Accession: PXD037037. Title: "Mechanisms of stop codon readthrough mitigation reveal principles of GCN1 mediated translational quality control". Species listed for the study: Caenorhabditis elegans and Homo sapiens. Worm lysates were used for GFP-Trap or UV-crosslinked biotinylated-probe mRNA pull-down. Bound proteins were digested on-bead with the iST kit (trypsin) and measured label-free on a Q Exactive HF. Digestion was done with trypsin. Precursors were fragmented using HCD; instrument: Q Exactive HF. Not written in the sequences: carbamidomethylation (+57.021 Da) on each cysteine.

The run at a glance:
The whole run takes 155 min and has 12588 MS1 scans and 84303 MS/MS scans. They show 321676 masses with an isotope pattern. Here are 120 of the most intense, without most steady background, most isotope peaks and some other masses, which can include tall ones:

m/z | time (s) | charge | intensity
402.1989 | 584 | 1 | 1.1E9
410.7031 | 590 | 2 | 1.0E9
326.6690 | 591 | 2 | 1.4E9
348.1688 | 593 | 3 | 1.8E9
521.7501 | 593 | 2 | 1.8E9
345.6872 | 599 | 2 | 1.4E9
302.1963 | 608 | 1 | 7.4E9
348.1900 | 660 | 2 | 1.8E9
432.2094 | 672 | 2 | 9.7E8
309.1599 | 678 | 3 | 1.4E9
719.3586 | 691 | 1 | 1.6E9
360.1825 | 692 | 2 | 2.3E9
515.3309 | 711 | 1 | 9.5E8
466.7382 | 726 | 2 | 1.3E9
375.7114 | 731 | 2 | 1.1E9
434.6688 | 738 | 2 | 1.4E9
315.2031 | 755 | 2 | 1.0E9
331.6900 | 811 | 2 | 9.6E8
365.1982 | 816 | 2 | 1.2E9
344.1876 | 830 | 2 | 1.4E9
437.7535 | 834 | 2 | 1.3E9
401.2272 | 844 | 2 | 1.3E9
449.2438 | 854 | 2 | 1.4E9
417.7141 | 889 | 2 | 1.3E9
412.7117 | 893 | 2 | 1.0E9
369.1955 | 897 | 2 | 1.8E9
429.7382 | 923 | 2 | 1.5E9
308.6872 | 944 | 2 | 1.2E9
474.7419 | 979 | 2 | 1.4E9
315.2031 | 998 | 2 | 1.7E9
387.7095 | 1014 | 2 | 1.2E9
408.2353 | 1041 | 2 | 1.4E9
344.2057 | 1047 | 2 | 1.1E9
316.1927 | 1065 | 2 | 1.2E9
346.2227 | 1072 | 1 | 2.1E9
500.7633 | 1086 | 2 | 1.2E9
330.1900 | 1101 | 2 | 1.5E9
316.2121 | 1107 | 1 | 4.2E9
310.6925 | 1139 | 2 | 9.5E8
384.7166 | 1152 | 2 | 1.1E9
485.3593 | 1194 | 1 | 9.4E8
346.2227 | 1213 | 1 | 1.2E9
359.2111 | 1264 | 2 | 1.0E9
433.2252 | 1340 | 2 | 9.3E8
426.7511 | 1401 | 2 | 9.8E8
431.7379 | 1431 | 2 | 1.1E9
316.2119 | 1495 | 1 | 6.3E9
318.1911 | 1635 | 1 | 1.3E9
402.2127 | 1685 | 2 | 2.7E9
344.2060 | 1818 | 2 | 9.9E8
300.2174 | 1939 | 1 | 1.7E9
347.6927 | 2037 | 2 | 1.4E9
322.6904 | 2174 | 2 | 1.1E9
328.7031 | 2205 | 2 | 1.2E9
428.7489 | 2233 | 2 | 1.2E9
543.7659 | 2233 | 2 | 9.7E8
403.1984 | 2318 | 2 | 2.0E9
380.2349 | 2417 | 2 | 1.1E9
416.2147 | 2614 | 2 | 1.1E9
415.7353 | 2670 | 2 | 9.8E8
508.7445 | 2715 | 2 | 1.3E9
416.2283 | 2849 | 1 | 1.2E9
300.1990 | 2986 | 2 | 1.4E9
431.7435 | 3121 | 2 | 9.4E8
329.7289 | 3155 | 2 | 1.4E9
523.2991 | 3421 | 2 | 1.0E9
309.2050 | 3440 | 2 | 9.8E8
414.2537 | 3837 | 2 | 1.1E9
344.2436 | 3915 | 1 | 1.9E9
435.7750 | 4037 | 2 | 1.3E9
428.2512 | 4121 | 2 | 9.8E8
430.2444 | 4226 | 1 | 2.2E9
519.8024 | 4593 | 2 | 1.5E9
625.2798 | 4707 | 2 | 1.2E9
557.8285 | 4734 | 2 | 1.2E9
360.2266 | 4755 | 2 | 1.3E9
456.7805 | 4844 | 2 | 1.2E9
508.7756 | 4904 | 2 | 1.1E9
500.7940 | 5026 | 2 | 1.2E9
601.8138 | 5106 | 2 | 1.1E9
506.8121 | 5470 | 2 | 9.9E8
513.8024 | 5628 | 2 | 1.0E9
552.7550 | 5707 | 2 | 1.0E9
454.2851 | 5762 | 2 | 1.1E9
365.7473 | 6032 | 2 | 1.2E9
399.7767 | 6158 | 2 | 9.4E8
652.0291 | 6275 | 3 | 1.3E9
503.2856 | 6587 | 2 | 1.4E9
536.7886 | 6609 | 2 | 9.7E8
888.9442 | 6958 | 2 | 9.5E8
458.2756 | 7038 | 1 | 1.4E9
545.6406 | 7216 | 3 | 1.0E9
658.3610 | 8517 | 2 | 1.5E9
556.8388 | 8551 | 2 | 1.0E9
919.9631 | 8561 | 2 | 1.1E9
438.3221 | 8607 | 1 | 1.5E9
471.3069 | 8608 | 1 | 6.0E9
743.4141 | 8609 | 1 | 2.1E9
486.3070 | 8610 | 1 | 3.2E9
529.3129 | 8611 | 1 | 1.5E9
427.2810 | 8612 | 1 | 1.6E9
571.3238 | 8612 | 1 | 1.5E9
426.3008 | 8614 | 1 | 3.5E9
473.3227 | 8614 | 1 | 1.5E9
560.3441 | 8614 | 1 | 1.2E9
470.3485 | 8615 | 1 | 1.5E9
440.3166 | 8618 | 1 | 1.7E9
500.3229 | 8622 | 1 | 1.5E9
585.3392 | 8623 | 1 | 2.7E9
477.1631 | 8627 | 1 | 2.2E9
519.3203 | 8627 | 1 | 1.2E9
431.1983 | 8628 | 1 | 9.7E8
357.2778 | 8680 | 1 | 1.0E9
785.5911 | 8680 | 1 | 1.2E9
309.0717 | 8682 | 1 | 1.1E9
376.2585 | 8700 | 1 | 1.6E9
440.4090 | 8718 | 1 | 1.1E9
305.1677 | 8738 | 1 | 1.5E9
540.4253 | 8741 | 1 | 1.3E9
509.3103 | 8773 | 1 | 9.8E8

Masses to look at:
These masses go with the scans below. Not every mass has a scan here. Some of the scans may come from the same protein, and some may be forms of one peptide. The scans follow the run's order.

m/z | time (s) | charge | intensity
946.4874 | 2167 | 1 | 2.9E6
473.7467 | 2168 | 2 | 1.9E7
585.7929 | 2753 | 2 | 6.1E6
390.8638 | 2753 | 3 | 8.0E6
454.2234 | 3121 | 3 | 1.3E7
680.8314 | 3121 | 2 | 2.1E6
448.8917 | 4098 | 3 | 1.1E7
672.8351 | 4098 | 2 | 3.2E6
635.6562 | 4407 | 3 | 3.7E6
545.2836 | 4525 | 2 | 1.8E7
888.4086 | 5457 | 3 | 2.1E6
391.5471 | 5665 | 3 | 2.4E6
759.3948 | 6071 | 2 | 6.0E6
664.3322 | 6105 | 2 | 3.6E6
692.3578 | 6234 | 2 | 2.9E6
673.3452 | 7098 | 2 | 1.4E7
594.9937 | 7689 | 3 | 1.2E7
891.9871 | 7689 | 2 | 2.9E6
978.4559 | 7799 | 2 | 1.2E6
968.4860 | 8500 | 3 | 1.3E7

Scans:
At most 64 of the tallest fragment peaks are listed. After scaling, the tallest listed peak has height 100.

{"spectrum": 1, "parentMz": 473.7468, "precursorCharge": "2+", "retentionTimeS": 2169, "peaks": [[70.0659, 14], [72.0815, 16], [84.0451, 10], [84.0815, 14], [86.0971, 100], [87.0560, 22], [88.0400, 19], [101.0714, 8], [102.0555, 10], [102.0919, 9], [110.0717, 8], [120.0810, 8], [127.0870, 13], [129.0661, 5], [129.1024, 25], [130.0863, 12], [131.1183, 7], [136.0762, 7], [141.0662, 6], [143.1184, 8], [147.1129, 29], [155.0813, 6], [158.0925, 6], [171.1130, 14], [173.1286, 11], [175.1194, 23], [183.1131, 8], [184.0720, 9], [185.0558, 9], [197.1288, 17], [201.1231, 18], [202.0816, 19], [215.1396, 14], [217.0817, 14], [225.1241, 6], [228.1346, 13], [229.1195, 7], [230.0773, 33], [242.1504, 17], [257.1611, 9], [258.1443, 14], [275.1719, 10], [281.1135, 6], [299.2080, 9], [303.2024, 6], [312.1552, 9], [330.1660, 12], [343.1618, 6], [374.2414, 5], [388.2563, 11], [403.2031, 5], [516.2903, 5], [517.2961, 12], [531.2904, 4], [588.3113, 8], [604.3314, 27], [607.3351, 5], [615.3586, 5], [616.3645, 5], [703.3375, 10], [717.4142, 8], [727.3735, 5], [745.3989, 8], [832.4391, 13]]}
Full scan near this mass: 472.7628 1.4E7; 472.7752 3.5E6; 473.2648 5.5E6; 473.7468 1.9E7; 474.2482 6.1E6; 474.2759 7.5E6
Peak labels: 86.10 L/I immonium, 230.08 b2, 147.11 y1, 604.33 y5, 129.10 y1-H2O, 87.06 a1, 88.04 D immonium, 202.08 a2, 84.08 K-NH3 immonium, 258.14 y2-NH3, 832.44 y7, 517.30 y4, 130.09 y1-NH3, 330.17 internal-ISE, 388.26 y3, 275.17 y2, 84.05 E-H2O immonium, 102.06 E immonium, 312.16 internal-ISE-H2O, 257.16 y2-H2O, 101.07 Q immonium, 717.41 y6, 343.16 b3
Peptide candidates: {"NDISELQK": "confident, 99%"}

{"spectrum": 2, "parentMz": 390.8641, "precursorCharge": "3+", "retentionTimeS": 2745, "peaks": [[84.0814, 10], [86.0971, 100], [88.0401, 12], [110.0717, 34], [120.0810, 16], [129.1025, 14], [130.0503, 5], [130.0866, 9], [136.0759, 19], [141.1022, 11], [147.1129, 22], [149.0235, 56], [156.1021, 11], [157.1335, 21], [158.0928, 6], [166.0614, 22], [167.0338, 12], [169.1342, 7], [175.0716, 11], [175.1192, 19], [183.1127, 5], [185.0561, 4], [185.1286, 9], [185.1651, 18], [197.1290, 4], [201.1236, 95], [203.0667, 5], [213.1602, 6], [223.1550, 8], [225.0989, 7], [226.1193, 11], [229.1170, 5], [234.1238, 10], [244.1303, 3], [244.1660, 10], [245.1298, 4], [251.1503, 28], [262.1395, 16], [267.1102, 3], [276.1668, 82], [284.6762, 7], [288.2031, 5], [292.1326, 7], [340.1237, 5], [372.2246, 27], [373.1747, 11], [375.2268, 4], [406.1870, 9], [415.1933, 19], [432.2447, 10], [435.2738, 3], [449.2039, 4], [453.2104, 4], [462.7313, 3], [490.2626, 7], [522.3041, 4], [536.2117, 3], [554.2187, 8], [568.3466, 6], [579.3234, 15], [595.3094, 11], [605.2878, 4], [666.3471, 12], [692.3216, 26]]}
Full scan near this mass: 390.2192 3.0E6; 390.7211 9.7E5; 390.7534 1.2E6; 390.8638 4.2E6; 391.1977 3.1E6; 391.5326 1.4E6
Peak labels: 86.10 L/I immonium, 201.12 a2, 276.17 y2, 110.07 H immonium, 251.15 internal-IH, 692.32 y6, 175.12 y1, 415.19 y7++, 88.04 a1, 175.07 internal-SD-CO, 406.19 y7-H2O++, 223.16 internal-IH-CO, 225.10 internal-HS, 490.26 y4, 158.09 y1-NH3, 340.12 internal-HSD, 229.12 b2, 203.07 internal-SD, 605.29 y5, 453.21 internal-IHSD, 185.06 internal-SD-H2O, 462.73 y8-H2O++
Peptide candidates: {"DIIHSDVDTR": "confident, 99%"}

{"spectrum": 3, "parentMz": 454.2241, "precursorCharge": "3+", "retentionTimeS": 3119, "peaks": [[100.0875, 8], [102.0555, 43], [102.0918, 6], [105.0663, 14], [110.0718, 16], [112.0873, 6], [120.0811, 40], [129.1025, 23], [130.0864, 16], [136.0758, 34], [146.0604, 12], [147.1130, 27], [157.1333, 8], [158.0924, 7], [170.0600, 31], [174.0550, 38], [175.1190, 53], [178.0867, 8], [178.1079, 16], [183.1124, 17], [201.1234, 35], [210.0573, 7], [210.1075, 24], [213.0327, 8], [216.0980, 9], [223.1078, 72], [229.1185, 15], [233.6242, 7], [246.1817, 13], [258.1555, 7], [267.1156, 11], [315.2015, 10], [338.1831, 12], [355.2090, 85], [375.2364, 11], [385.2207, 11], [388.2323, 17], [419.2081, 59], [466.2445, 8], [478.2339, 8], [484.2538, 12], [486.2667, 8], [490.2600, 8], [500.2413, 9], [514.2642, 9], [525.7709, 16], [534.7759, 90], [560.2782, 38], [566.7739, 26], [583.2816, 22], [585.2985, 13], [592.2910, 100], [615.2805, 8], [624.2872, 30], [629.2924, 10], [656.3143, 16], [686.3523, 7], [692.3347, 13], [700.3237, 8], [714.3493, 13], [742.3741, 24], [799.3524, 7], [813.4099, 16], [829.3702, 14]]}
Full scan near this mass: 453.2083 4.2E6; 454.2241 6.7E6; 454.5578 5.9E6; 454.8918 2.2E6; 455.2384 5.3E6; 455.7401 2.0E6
Peak labels: 592.29 y10-CH4SO++, 534.78 y9-CH4SO++, 355.21 y3-CH4SO, 419.21 y3, 175.12 y1, 102.06 E immonium, 201.12 a2, 624.29 y10++, 566.77 y9++, 210.11 y3++, 742.37 b6, 813.41 b7, 178.11 y3-CH4SO++, 229.12 b2, 484.25 y4-CH4SO, 385.22 internal-DLR, 514.26 internal-LRDE, 615.28 y10-H2O++, 258.16 y2-CH4SO, 158.09 y1-NH3, 112.09 R-NH3 immonium
Peptide candidates: {"LDLRDEAEPM[Oxidation]R": "confident, 99%"}

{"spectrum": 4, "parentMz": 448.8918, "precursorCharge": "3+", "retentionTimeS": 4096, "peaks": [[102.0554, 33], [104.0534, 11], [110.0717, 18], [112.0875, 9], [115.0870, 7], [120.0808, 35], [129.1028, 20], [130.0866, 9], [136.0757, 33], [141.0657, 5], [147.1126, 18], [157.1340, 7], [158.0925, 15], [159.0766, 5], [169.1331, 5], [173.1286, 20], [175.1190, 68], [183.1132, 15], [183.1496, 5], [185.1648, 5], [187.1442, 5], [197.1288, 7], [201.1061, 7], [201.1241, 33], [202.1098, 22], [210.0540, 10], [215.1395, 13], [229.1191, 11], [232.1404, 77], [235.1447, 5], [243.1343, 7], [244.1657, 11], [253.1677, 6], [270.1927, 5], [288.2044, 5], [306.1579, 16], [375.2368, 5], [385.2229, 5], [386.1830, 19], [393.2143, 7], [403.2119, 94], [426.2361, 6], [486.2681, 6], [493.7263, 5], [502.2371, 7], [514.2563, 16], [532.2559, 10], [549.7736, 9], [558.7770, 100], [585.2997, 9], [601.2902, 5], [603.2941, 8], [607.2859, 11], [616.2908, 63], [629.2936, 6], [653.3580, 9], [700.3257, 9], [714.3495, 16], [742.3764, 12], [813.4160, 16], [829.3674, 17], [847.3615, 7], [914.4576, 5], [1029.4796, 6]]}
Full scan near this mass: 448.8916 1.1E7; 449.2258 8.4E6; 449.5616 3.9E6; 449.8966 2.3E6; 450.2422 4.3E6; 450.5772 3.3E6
Against scan 3, this peptide measures about 16.00 Da lighter. Shared peaks include scan 3's b2, b6, b7 and y1. Shifted by that mass, divided by the ion's charge: that scan's y3 to 403.21, y3++ to 202.11, y9++ to 558.78, y10++ to 616.29.
Peak labels: 558.78 y9++, 403.21 y3, 175.12 y1, 616.29 y10++, 201.12 a2, 102.06 E immonium, 202.11 y3++, 386.18 y3-NH3, 813.42 b7, 306.16 y2, 158.09 y1-NH3, 742.38 b6, 104.05 M immonium, 607.29 y10-H2O++, 229.12 b2, 532.26 y4, 112.09 R-NH3 immonium, 549.77 y9-H2O++, 603.29 y5, 502.24 y8++, 847.36 y7, 270.19 internal-LR, 493.73 y8-NH3++
Peptide candidates: {"LDLRDEAEPMR": "confident, 99%"}

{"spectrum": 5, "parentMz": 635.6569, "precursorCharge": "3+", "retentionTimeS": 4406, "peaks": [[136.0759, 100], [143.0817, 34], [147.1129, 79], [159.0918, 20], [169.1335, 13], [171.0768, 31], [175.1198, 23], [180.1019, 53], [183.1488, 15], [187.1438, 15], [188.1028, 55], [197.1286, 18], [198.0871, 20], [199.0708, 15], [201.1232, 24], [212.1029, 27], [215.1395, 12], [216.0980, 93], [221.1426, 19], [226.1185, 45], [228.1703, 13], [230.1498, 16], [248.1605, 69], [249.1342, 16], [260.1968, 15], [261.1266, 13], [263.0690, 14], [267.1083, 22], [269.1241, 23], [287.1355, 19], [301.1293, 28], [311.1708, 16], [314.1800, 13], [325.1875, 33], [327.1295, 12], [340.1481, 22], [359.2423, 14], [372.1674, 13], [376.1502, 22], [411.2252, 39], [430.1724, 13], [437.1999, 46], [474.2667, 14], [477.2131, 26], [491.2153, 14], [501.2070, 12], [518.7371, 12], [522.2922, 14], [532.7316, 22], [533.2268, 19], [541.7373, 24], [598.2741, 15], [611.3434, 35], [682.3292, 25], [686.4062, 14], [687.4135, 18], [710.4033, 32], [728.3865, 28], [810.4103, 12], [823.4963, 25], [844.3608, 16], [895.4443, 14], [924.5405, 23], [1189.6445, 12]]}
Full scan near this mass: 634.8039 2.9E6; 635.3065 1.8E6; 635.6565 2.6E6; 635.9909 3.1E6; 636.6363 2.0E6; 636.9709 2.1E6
Peak labels: 136.08 Y immonium, 216.10 b2, 147.11 y1, 248.16 y2, 188.10 a2, 411.23 y3, 611.34 y5, 710.40 y6, 301.13 internal-YH, 728.39 y13++, 682.33 b13-H2O++, 823.50 y7, 201.12 internal-SL, 541.74 b10++, 269.12 b3-H2O, 924.54 y8, 532.73 b10-H2O++, 267.11 internal-HE, 198.09 b2-H2O, 287.14 b3, 533.23 b10-NH3++, 197.13 internal-TL-H2O, 844.36 b8, 230.15 y2-H2O, 598.27 b11++, 187.14 internal-TL-CO, 199.07 b2-NH3, 491.22 b9++, 522.29 y9-H2O++, 372.17 internal-AYH, 430.17 internal-YHE, 215.14 internal-TL, 501.21 internal-AYHE, 1189.64 y11
Peptide candidates: {"NTAYHEAGHTLVSLYTK": "confident, 99%"}

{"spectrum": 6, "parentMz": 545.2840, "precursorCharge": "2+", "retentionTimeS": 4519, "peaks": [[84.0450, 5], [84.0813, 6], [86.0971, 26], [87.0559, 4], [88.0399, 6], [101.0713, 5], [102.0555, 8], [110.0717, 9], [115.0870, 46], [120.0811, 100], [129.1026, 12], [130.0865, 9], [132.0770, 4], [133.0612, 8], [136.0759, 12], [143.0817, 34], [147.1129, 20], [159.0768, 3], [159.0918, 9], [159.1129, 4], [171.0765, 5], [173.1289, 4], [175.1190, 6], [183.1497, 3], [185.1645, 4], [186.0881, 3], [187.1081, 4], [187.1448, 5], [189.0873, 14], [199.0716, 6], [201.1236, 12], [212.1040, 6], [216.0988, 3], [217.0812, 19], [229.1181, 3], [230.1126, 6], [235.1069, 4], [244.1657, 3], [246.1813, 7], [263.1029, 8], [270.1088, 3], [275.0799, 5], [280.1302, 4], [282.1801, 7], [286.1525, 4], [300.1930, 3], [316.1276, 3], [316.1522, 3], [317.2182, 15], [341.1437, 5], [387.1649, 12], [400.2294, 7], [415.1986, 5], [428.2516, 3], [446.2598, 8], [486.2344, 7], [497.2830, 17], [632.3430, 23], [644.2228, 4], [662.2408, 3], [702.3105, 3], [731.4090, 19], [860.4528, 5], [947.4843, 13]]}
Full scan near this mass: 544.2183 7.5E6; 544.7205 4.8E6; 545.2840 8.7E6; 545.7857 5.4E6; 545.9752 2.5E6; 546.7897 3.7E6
Peak labels: 115.09 a2, 143.08 b2, 632.34 y5, 147.11 y1, 731.41 y6, 317.22 y3, 947.48 y8, 129.10 y1-H2O, 387.16 internal-WEA, 130.09 y1-NH3, 159.09 W immonium, 446.26 y4, 102.06 E immonium, 246.18 y2, 486.23 internal-VWEA, 230.11 b3, 84.08 K-NH3 immonium, 212.10 b3-H2O, 84.05 E-H2O immonium, 341.14 b4-H2O, 860.45 y7, 415.20 internal-EVW, 316.15 internal-SEV, 300.19 y3-NH3, 428.25 y4-H2O
Peptide candidates: {"AASEVWEAVK": "confident, 99%"}

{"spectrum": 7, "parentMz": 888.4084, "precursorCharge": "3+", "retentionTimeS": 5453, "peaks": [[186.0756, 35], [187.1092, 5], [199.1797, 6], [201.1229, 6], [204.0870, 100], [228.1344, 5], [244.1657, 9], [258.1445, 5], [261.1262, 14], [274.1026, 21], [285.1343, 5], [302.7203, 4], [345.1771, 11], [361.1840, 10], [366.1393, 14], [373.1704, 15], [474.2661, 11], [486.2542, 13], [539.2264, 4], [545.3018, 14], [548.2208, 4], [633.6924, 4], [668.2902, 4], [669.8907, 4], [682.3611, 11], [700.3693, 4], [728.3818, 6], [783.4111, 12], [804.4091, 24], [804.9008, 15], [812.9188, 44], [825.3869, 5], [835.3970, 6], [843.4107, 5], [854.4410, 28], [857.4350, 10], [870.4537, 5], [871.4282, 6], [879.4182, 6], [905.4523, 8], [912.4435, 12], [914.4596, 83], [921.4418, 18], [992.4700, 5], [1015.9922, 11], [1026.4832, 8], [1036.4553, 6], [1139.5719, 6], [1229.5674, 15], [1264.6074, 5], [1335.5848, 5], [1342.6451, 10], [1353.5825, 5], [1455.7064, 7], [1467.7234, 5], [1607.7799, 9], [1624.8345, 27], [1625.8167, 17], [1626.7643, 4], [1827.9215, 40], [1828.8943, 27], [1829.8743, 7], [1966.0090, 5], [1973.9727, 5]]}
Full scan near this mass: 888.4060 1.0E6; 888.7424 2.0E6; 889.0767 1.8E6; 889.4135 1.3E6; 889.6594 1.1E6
Peak labels: 204.09 ox HexNAc, 914.46 Y1++, 812.92 Y0++, 186.08 ox HexNAc-H2O, 1624.83 Y0, 274.10 b3, 373.17 b4, 366.14 ox HexHexNAc, 545.30 y5, 486.25 b5, 783.41 y7, 912.44 y8, 345.18 a4, 1015.99 Y2++, 474.27 y4, 682.36 y6, 361.18 y3, 1139.57 y10, 228.13 internal-LN, 1973.97 Y1+Fuc
Peptide candidates: {"SADVLLN[Glycan:HexNAc2Hex3Fuc1]ETHALADR": "probable, 90%"}

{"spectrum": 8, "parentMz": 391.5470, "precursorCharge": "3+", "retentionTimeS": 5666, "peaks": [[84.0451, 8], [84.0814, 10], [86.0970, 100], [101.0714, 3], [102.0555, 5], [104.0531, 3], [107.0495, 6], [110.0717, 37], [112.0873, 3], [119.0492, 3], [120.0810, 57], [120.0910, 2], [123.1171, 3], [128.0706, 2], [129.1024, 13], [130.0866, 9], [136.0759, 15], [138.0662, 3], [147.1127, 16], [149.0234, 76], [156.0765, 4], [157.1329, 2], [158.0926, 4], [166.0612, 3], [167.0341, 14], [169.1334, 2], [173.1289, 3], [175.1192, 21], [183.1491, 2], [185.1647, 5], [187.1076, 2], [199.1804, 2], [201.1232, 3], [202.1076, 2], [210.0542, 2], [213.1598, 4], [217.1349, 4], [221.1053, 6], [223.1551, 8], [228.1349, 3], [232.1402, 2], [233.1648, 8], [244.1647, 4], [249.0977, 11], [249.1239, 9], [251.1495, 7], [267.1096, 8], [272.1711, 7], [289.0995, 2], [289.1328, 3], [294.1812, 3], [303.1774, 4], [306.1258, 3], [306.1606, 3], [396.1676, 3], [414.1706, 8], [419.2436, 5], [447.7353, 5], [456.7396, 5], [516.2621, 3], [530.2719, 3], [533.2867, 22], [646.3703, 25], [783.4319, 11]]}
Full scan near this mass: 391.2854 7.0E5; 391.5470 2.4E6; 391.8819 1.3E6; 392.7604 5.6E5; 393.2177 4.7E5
Peak labels: 86.10 L/I immonium, 120.08 F immonium, 110.07 H immonium, 646.37 y5, 533.29 y4, 175.12 y1, 249.10 internal-EH-H2O, 783.43 y6, 223.16 internal-HI-CO, 267.11 internal-EH, 233.16 a2, 84.05 E-H2O immonium, 251.15 internal-HI, 102.06 E immonium, 419.24 y3, 447.74 y7-H2O++, 456.74 y7++, 158.09 y1-NH3, 228.13 internal-IN, 530.27 y8++, 104.05 M immonium, 112.09 R-NH3 immonium, 516.26 y4-NH3, 306.16 y2, 289.13 y2-NH3
Peptide candidates: {"IFEHINLMR": "confident, 99%"}

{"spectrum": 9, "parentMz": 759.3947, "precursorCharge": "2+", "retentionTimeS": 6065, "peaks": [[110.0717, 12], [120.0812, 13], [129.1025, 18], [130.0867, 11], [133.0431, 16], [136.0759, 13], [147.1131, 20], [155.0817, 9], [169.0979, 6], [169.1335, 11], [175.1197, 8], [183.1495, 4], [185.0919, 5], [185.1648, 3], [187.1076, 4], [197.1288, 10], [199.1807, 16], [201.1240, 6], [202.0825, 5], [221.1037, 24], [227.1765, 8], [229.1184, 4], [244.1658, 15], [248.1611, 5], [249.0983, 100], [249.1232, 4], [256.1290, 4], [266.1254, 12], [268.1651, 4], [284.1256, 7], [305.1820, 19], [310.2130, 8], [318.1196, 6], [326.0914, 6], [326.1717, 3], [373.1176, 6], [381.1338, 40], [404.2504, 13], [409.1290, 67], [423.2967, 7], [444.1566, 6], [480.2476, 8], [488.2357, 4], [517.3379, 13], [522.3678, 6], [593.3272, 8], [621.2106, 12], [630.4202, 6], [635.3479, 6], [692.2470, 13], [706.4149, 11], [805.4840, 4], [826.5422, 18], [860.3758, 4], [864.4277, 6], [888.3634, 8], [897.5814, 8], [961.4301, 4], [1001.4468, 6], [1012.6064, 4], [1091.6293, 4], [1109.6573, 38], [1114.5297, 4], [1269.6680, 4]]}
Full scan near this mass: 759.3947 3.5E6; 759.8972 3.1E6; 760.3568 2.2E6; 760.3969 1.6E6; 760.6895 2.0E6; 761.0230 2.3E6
Peak labels: 249.10 b2, 409.13 b3, 381.13 a3, 1109.66 y11, 221.10 a2, 147.11 y1, 305.18 y3, 826.54 y8, 129.10 y1-H2O, 199.18 internal-IL-CO, 133.04 C(cam) immonium, 404.25 y4, 692.25 b6, 517.34 y5, 621.21 b5, 110.07 H immonium, 169.13 internal-PV-CO, 130.09 y1-NH3, 197.13 internal-PV, 897.58 y9, 480.25 internal-PDAPV, 888.36 b8, 310.21 internal-PVI, 227.18 internal-IL, 593.33 internal-PDAPVI, 423.30 internal-PVIL, 284.13 internal-PDA, 1001.45 b9, 373.12 internal-CPD, 630.42 y6, 444.16 internal-CPDA, 635.35 y12++, 169.10 internal-AP, 522.37 internal-PVILV, 248.16 y2, 1012.61 y10, 268.17 internal-APV, 1114.53 b10, 860.38 a8
Peptide candidates: {"[Gln->pyro-Glu]-QHCPDAPVILVGTK": "confident, 99%"}

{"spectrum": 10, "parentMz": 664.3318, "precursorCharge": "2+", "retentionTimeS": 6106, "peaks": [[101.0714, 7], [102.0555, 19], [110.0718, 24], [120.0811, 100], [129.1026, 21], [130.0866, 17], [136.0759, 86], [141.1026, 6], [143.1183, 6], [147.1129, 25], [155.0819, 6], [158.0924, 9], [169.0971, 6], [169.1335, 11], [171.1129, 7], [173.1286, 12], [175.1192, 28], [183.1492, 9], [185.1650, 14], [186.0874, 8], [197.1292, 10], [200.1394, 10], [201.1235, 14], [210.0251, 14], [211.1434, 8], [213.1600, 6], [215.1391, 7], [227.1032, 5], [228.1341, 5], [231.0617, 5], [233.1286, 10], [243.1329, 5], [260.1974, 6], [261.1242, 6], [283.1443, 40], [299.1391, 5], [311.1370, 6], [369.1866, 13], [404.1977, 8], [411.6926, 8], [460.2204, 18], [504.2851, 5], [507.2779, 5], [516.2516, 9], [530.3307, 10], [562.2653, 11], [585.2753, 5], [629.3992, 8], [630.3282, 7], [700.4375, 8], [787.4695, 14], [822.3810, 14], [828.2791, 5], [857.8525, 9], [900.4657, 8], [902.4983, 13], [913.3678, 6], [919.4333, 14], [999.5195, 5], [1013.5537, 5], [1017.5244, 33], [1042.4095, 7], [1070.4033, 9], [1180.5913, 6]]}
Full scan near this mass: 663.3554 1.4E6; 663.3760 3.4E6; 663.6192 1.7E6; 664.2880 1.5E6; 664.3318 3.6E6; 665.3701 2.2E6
Peak labels: 120.08 F immonium, 136.08 Y immonium, 283.14 a2, 1017.52 y9, 175.12 y1, 102.06 E immonium, 787.47 y7, 185.17 internal-VL-CO, 902.50 y8, 530.33 y4, 158.09 y1-NH3, 629.40 y5, 700.44 y6, 215.14 internal-IE-CO, 171.11 internal-AV, 143.12 internal-AV-CO, 311.14 b2, 213.16 internal-VL, 1180.59 y10, 243.13 internal-IE, 999.52 y9-H2O, 231.06 internal-DD
Peptide candidates: {"FYDDSAVLIER": "confident, 99%"}

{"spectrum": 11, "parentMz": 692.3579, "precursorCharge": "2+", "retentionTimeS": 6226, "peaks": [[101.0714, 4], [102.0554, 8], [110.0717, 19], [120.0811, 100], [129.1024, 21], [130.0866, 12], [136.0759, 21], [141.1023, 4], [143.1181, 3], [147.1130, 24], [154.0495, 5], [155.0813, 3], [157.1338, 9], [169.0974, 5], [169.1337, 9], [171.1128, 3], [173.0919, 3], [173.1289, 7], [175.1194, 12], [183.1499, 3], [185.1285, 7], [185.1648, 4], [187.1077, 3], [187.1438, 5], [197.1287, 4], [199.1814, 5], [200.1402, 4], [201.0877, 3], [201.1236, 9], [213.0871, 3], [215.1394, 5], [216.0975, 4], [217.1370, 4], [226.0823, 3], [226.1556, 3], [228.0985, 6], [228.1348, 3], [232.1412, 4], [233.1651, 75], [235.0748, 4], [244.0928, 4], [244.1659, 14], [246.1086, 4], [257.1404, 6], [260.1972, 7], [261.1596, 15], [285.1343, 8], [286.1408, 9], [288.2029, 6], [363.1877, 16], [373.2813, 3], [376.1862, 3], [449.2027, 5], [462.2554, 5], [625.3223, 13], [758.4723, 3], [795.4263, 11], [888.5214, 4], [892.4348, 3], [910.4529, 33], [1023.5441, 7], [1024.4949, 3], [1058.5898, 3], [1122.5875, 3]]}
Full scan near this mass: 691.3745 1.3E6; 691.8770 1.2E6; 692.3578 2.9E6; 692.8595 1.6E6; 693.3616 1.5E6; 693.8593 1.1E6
Peak labels: none
Peptide candidates: none found

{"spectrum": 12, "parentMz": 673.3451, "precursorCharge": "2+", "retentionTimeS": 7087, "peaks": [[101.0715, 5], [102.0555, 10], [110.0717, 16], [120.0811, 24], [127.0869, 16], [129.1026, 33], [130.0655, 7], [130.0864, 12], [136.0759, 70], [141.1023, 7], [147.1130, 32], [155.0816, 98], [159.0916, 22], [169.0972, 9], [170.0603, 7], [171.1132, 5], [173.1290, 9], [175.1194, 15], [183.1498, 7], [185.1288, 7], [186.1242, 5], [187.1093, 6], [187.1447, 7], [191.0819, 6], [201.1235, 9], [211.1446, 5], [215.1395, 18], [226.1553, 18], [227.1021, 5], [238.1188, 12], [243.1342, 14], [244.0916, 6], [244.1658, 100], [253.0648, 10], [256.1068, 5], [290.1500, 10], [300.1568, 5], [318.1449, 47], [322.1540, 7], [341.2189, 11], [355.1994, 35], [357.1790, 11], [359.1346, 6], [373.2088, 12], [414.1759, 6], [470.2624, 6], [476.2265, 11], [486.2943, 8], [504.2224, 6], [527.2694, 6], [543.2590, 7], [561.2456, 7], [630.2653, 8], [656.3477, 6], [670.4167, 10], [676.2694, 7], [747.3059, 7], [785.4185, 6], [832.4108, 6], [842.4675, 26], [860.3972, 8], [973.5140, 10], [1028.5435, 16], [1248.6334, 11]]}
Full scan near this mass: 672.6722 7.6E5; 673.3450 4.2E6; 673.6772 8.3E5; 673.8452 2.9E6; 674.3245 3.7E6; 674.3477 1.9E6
Peak labels: 244.17 y2, 155.08 b2, 136.08 Y immonium, 318.14 b3, 355.20 y3-H2O, 129.10 y1-H2O, 147.11 y1, 842.47 y8, 159.09 W immonium, 215.14 internal-IE-CO, 226.16 y2-H2O, 1028.54 y9, 127.09 a2, 243.13 internal-IE, 130.09 y1-NH3, 373.21 y3, 476.23 a4, 1248.63 y11, 357.18 internal-GDAL, 102.06 E immonium, 670.42 y6, 290.15 a3, 860.40 b8, 486.29 y4, 676.27 b6, 561.25 b5, 747.31 b7, 185.13 internal-AL, 359.13 internal-WGD, 244.09 internal-GDA, 504.22 b4, 227.10 internal-EP, 300.16 internal-DAL
Peptide candidates: {"PGYWGDALIEPK": "confident, 99%"}

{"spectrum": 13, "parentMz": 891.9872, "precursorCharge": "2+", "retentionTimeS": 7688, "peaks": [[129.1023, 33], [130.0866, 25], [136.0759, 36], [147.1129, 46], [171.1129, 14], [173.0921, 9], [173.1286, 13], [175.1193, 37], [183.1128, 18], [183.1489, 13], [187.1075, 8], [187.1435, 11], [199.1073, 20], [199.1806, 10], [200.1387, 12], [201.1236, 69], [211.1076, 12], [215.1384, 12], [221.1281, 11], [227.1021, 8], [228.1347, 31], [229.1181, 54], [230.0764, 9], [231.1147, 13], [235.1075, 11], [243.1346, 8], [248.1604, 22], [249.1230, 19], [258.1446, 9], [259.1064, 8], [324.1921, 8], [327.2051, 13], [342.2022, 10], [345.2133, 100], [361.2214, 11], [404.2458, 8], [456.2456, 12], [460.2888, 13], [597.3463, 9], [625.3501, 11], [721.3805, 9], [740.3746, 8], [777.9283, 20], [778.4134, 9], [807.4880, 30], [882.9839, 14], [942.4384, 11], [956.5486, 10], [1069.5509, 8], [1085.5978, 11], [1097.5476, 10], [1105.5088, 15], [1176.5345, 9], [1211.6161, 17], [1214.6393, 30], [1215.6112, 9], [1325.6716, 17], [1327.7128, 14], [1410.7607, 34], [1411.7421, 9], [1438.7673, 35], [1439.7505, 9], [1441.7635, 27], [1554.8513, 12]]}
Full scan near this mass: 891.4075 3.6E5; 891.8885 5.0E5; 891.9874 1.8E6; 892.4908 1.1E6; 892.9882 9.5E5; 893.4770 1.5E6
Peak labels: 345.21 y3, 201.12 a2, 229.12 b2, 147.11 y1, 129.10 y1-H2O, 228.13 internal-LN, 1214.64 y10, 1441.76 y12, 130.09 y1-NH3, 248.16 y2, 777.93 y13++, 199.11 internal-PT, 1211.62 b10, 1325.67 b11, 882.98 prec-H2O++, 1327.71 y11, 171.11 internal-PT-CO, 327.21 y3-H2O, 215.14 internal-LE-CO, 200.14 internal-LN-CO, 1554.85 y13, 211.11 b2-H2O, 456.25 b4, 1085.60 y9, 342.20 b3, 956.55 y8, 230.08 internal-DN, 721.38 y12++, 324.19 b3-H2O, 243.13 internal-LE
Peptide candidates: {"EVLNLEEIRDNLPTK": "confident, 99%"}

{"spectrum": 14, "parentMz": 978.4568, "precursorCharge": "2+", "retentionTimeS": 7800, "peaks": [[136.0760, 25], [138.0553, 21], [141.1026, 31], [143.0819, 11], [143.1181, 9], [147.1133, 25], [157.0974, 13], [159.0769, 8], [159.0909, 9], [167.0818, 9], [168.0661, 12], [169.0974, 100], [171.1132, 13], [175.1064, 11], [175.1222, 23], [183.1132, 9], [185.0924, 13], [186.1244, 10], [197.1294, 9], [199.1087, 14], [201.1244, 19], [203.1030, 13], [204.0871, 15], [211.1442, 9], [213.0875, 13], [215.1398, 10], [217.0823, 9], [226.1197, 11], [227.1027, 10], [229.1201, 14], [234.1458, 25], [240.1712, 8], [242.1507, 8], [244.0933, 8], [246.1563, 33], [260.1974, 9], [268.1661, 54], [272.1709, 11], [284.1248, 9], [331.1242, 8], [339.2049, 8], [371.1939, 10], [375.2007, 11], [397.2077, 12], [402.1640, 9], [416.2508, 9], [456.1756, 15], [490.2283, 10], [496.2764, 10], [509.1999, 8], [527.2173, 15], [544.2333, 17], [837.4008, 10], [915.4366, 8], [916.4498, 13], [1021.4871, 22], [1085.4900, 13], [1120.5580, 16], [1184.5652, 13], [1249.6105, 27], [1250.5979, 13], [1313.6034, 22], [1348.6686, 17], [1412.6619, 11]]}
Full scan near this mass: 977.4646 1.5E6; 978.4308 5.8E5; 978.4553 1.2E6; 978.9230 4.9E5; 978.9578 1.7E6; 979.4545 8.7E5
Peak labels: 246.16 y2, 1249.61 y11-CH4SO, 136.08 Y immonium, 175.12 y1, 1313.60 y11, 1348.67 y12-CH4SO, 544.23 b6, 1120.56 y10-CH4SO, 527.22 b6-NH3, 456.18 b5-NH3, 1085.49 y9, 1184.57 y10, 1412.66 y12, 143.08 b2, 375.20 y3, 226.12 b3-H2O, 490.23 y4, 837.40 y7, 402.16 internal-ATDN, 331.12 internal-TDN
Peptide candidates: {"AATDNAVEVTM[Oxidation]AYLDEAR": "confident, 99%"}

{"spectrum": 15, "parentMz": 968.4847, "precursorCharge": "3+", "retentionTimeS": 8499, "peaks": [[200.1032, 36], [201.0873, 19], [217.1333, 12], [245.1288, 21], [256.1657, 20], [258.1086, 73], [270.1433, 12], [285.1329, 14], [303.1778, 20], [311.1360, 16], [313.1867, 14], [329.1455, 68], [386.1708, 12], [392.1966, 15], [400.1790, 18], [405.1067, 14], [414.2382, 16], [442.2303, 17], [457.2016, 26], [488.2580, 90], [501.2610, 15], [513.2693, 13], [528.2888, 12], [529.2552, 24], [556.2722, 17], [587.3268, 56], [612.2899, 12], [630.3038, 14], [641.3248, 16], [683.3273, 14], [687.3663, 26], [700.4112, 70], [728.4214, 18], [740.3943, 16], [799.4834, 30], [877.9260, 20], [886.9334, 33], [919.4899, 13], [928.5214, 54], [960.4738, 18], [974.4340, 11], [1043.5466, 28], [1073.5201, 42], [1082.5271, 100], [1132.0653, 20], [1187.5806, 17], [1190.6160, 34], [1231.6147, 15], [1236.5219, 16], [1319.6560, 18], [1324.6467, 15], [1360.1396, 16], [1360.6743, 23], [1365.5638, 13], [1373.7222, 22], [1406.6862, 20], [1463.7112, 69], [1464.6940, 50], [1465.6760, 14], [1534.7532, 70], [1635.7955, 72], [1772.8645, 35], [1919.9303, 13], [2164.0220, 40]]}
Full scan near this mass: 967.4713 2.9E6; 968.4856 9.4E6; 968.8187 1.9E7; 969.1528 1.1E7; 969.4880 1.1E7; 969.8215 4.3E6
Peak labels: 1082.53 y20++, 488.26 y5, 258.11 internal-AGE, 1635.80 y16, 700.41 y7, 1534.75 y15, 1463.71 y14, 329.15 internal-EAQ, 587.33 y6, 928.52 y9, 1073.52 y20-H2O++, 2164.02 y20, 200.10 internal-AQ, 1772.86 y17, 1190.62 y11, 886.93 y17++, 799.48 y8, 1043.55 y10, 529.26 internal-PFFH, 245.13 internal-PF, 1132.07 y21++, 877.93 y17-H2O++, 1406.69 y13, 303.18 y3, 256.17 b3, 201.09 internal-EA, 1319.66 y12, 960.47 y18++, 1187.58 y22-NH3++, 442.23 b5, 311.14 internal-EAQ-H2O, 414.24 a5, 641.32 b7, 740.39 b8, 392.20 internal-PFF, 1324.65 y25++, 1231.61 y23++, 285.13 internal-FH, 313.19 b4, 630.30 internal-PFFHT, 513.27 b6, 1919.93 y18, 217.13 internal-PF-CO
Peptide candidates: {"AIAGEAQVPFFHTAGSEFDEVLVGQGAR": "confident, 99%"}

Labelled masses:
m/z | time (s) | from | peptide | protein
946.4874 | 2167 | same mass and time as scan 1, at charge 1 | NDISELQK | lam-2
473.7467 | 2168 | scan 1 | NDISELQK | lam-2
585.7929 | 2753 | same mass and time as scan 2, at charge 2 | DIIHSDVDTR | lam-2
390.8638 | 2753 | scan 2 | DIIHSDVDTR | lam-2
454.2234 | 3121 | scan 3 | LDLRDEAEPM[Oxidation]R | mig-2
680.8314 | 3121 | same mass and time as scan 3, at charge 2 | LDLRDEAEPM[Oxidation]R | mig-2
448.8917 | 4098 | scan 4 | LDLRDEAEPMR | mig-2
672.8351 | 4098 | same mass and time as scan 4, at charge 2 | LDLRDEAEPMR | mig-2
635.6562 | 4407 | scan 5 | NTAYHEAGHTLVSLYTK | ymel-1
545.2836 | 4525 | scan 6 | AASEVWEAVK | lam-2
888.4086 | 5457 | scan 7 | SADVLLN[Glycan:HexNAc2Hex3Fuc1]ETHALADR | lam-2
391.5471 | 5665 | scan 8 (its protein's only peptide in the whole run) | IFEHINLMR | ifp-1 (rests on one peptide)
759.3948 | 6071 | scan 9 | [Gln->pyro-Glu]-QHCPDAPVILVGTK | mig-2
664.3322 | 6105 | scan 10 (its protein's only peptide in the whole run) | FYDDSAVLIER | C39D10.8 (rests on one peptide)
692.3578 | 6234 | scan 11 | not assigned | -
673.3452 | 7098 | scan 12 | PGYWGDALIEPK | lam-2
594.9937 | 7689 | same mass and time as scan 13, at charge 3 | EVLNLEEIRDNLPTK | lam-2
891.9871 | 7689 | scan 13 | EVLNLEEIRDNLPTK | lam-2
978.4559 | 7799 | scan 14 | AATDNAVEVTM[Oxidation]AYLDEAR | ymel-1
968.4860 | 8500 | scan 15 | AIAGEAQVPFFHTAGSEFDEVLVGQGAR | ymel-1

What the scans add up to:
- Scans 1, 2, 6, 7, 12 and 13: 6 peptides of Laminin-like protein lam-2 (lam-2, Q18823). These scans cover residues 873-884, 1091-1100, 1446-1460, 1463-1472 and 1598-1620 of its 1633 residues.
- Scans 3, 4 and 9: 2 peptides of Rac-like GTPase (mig-2, G5EBV3). These scans cover residues 107-131 of its 195 residues.
- Scans 5, 14 and 15: 3 peptides of ATP-dependent zinc metalloprotease YME1 homolog (ymel-1, P54813). These scans cover residues 300-327, 466-483 and 505-521 of its 723 residues.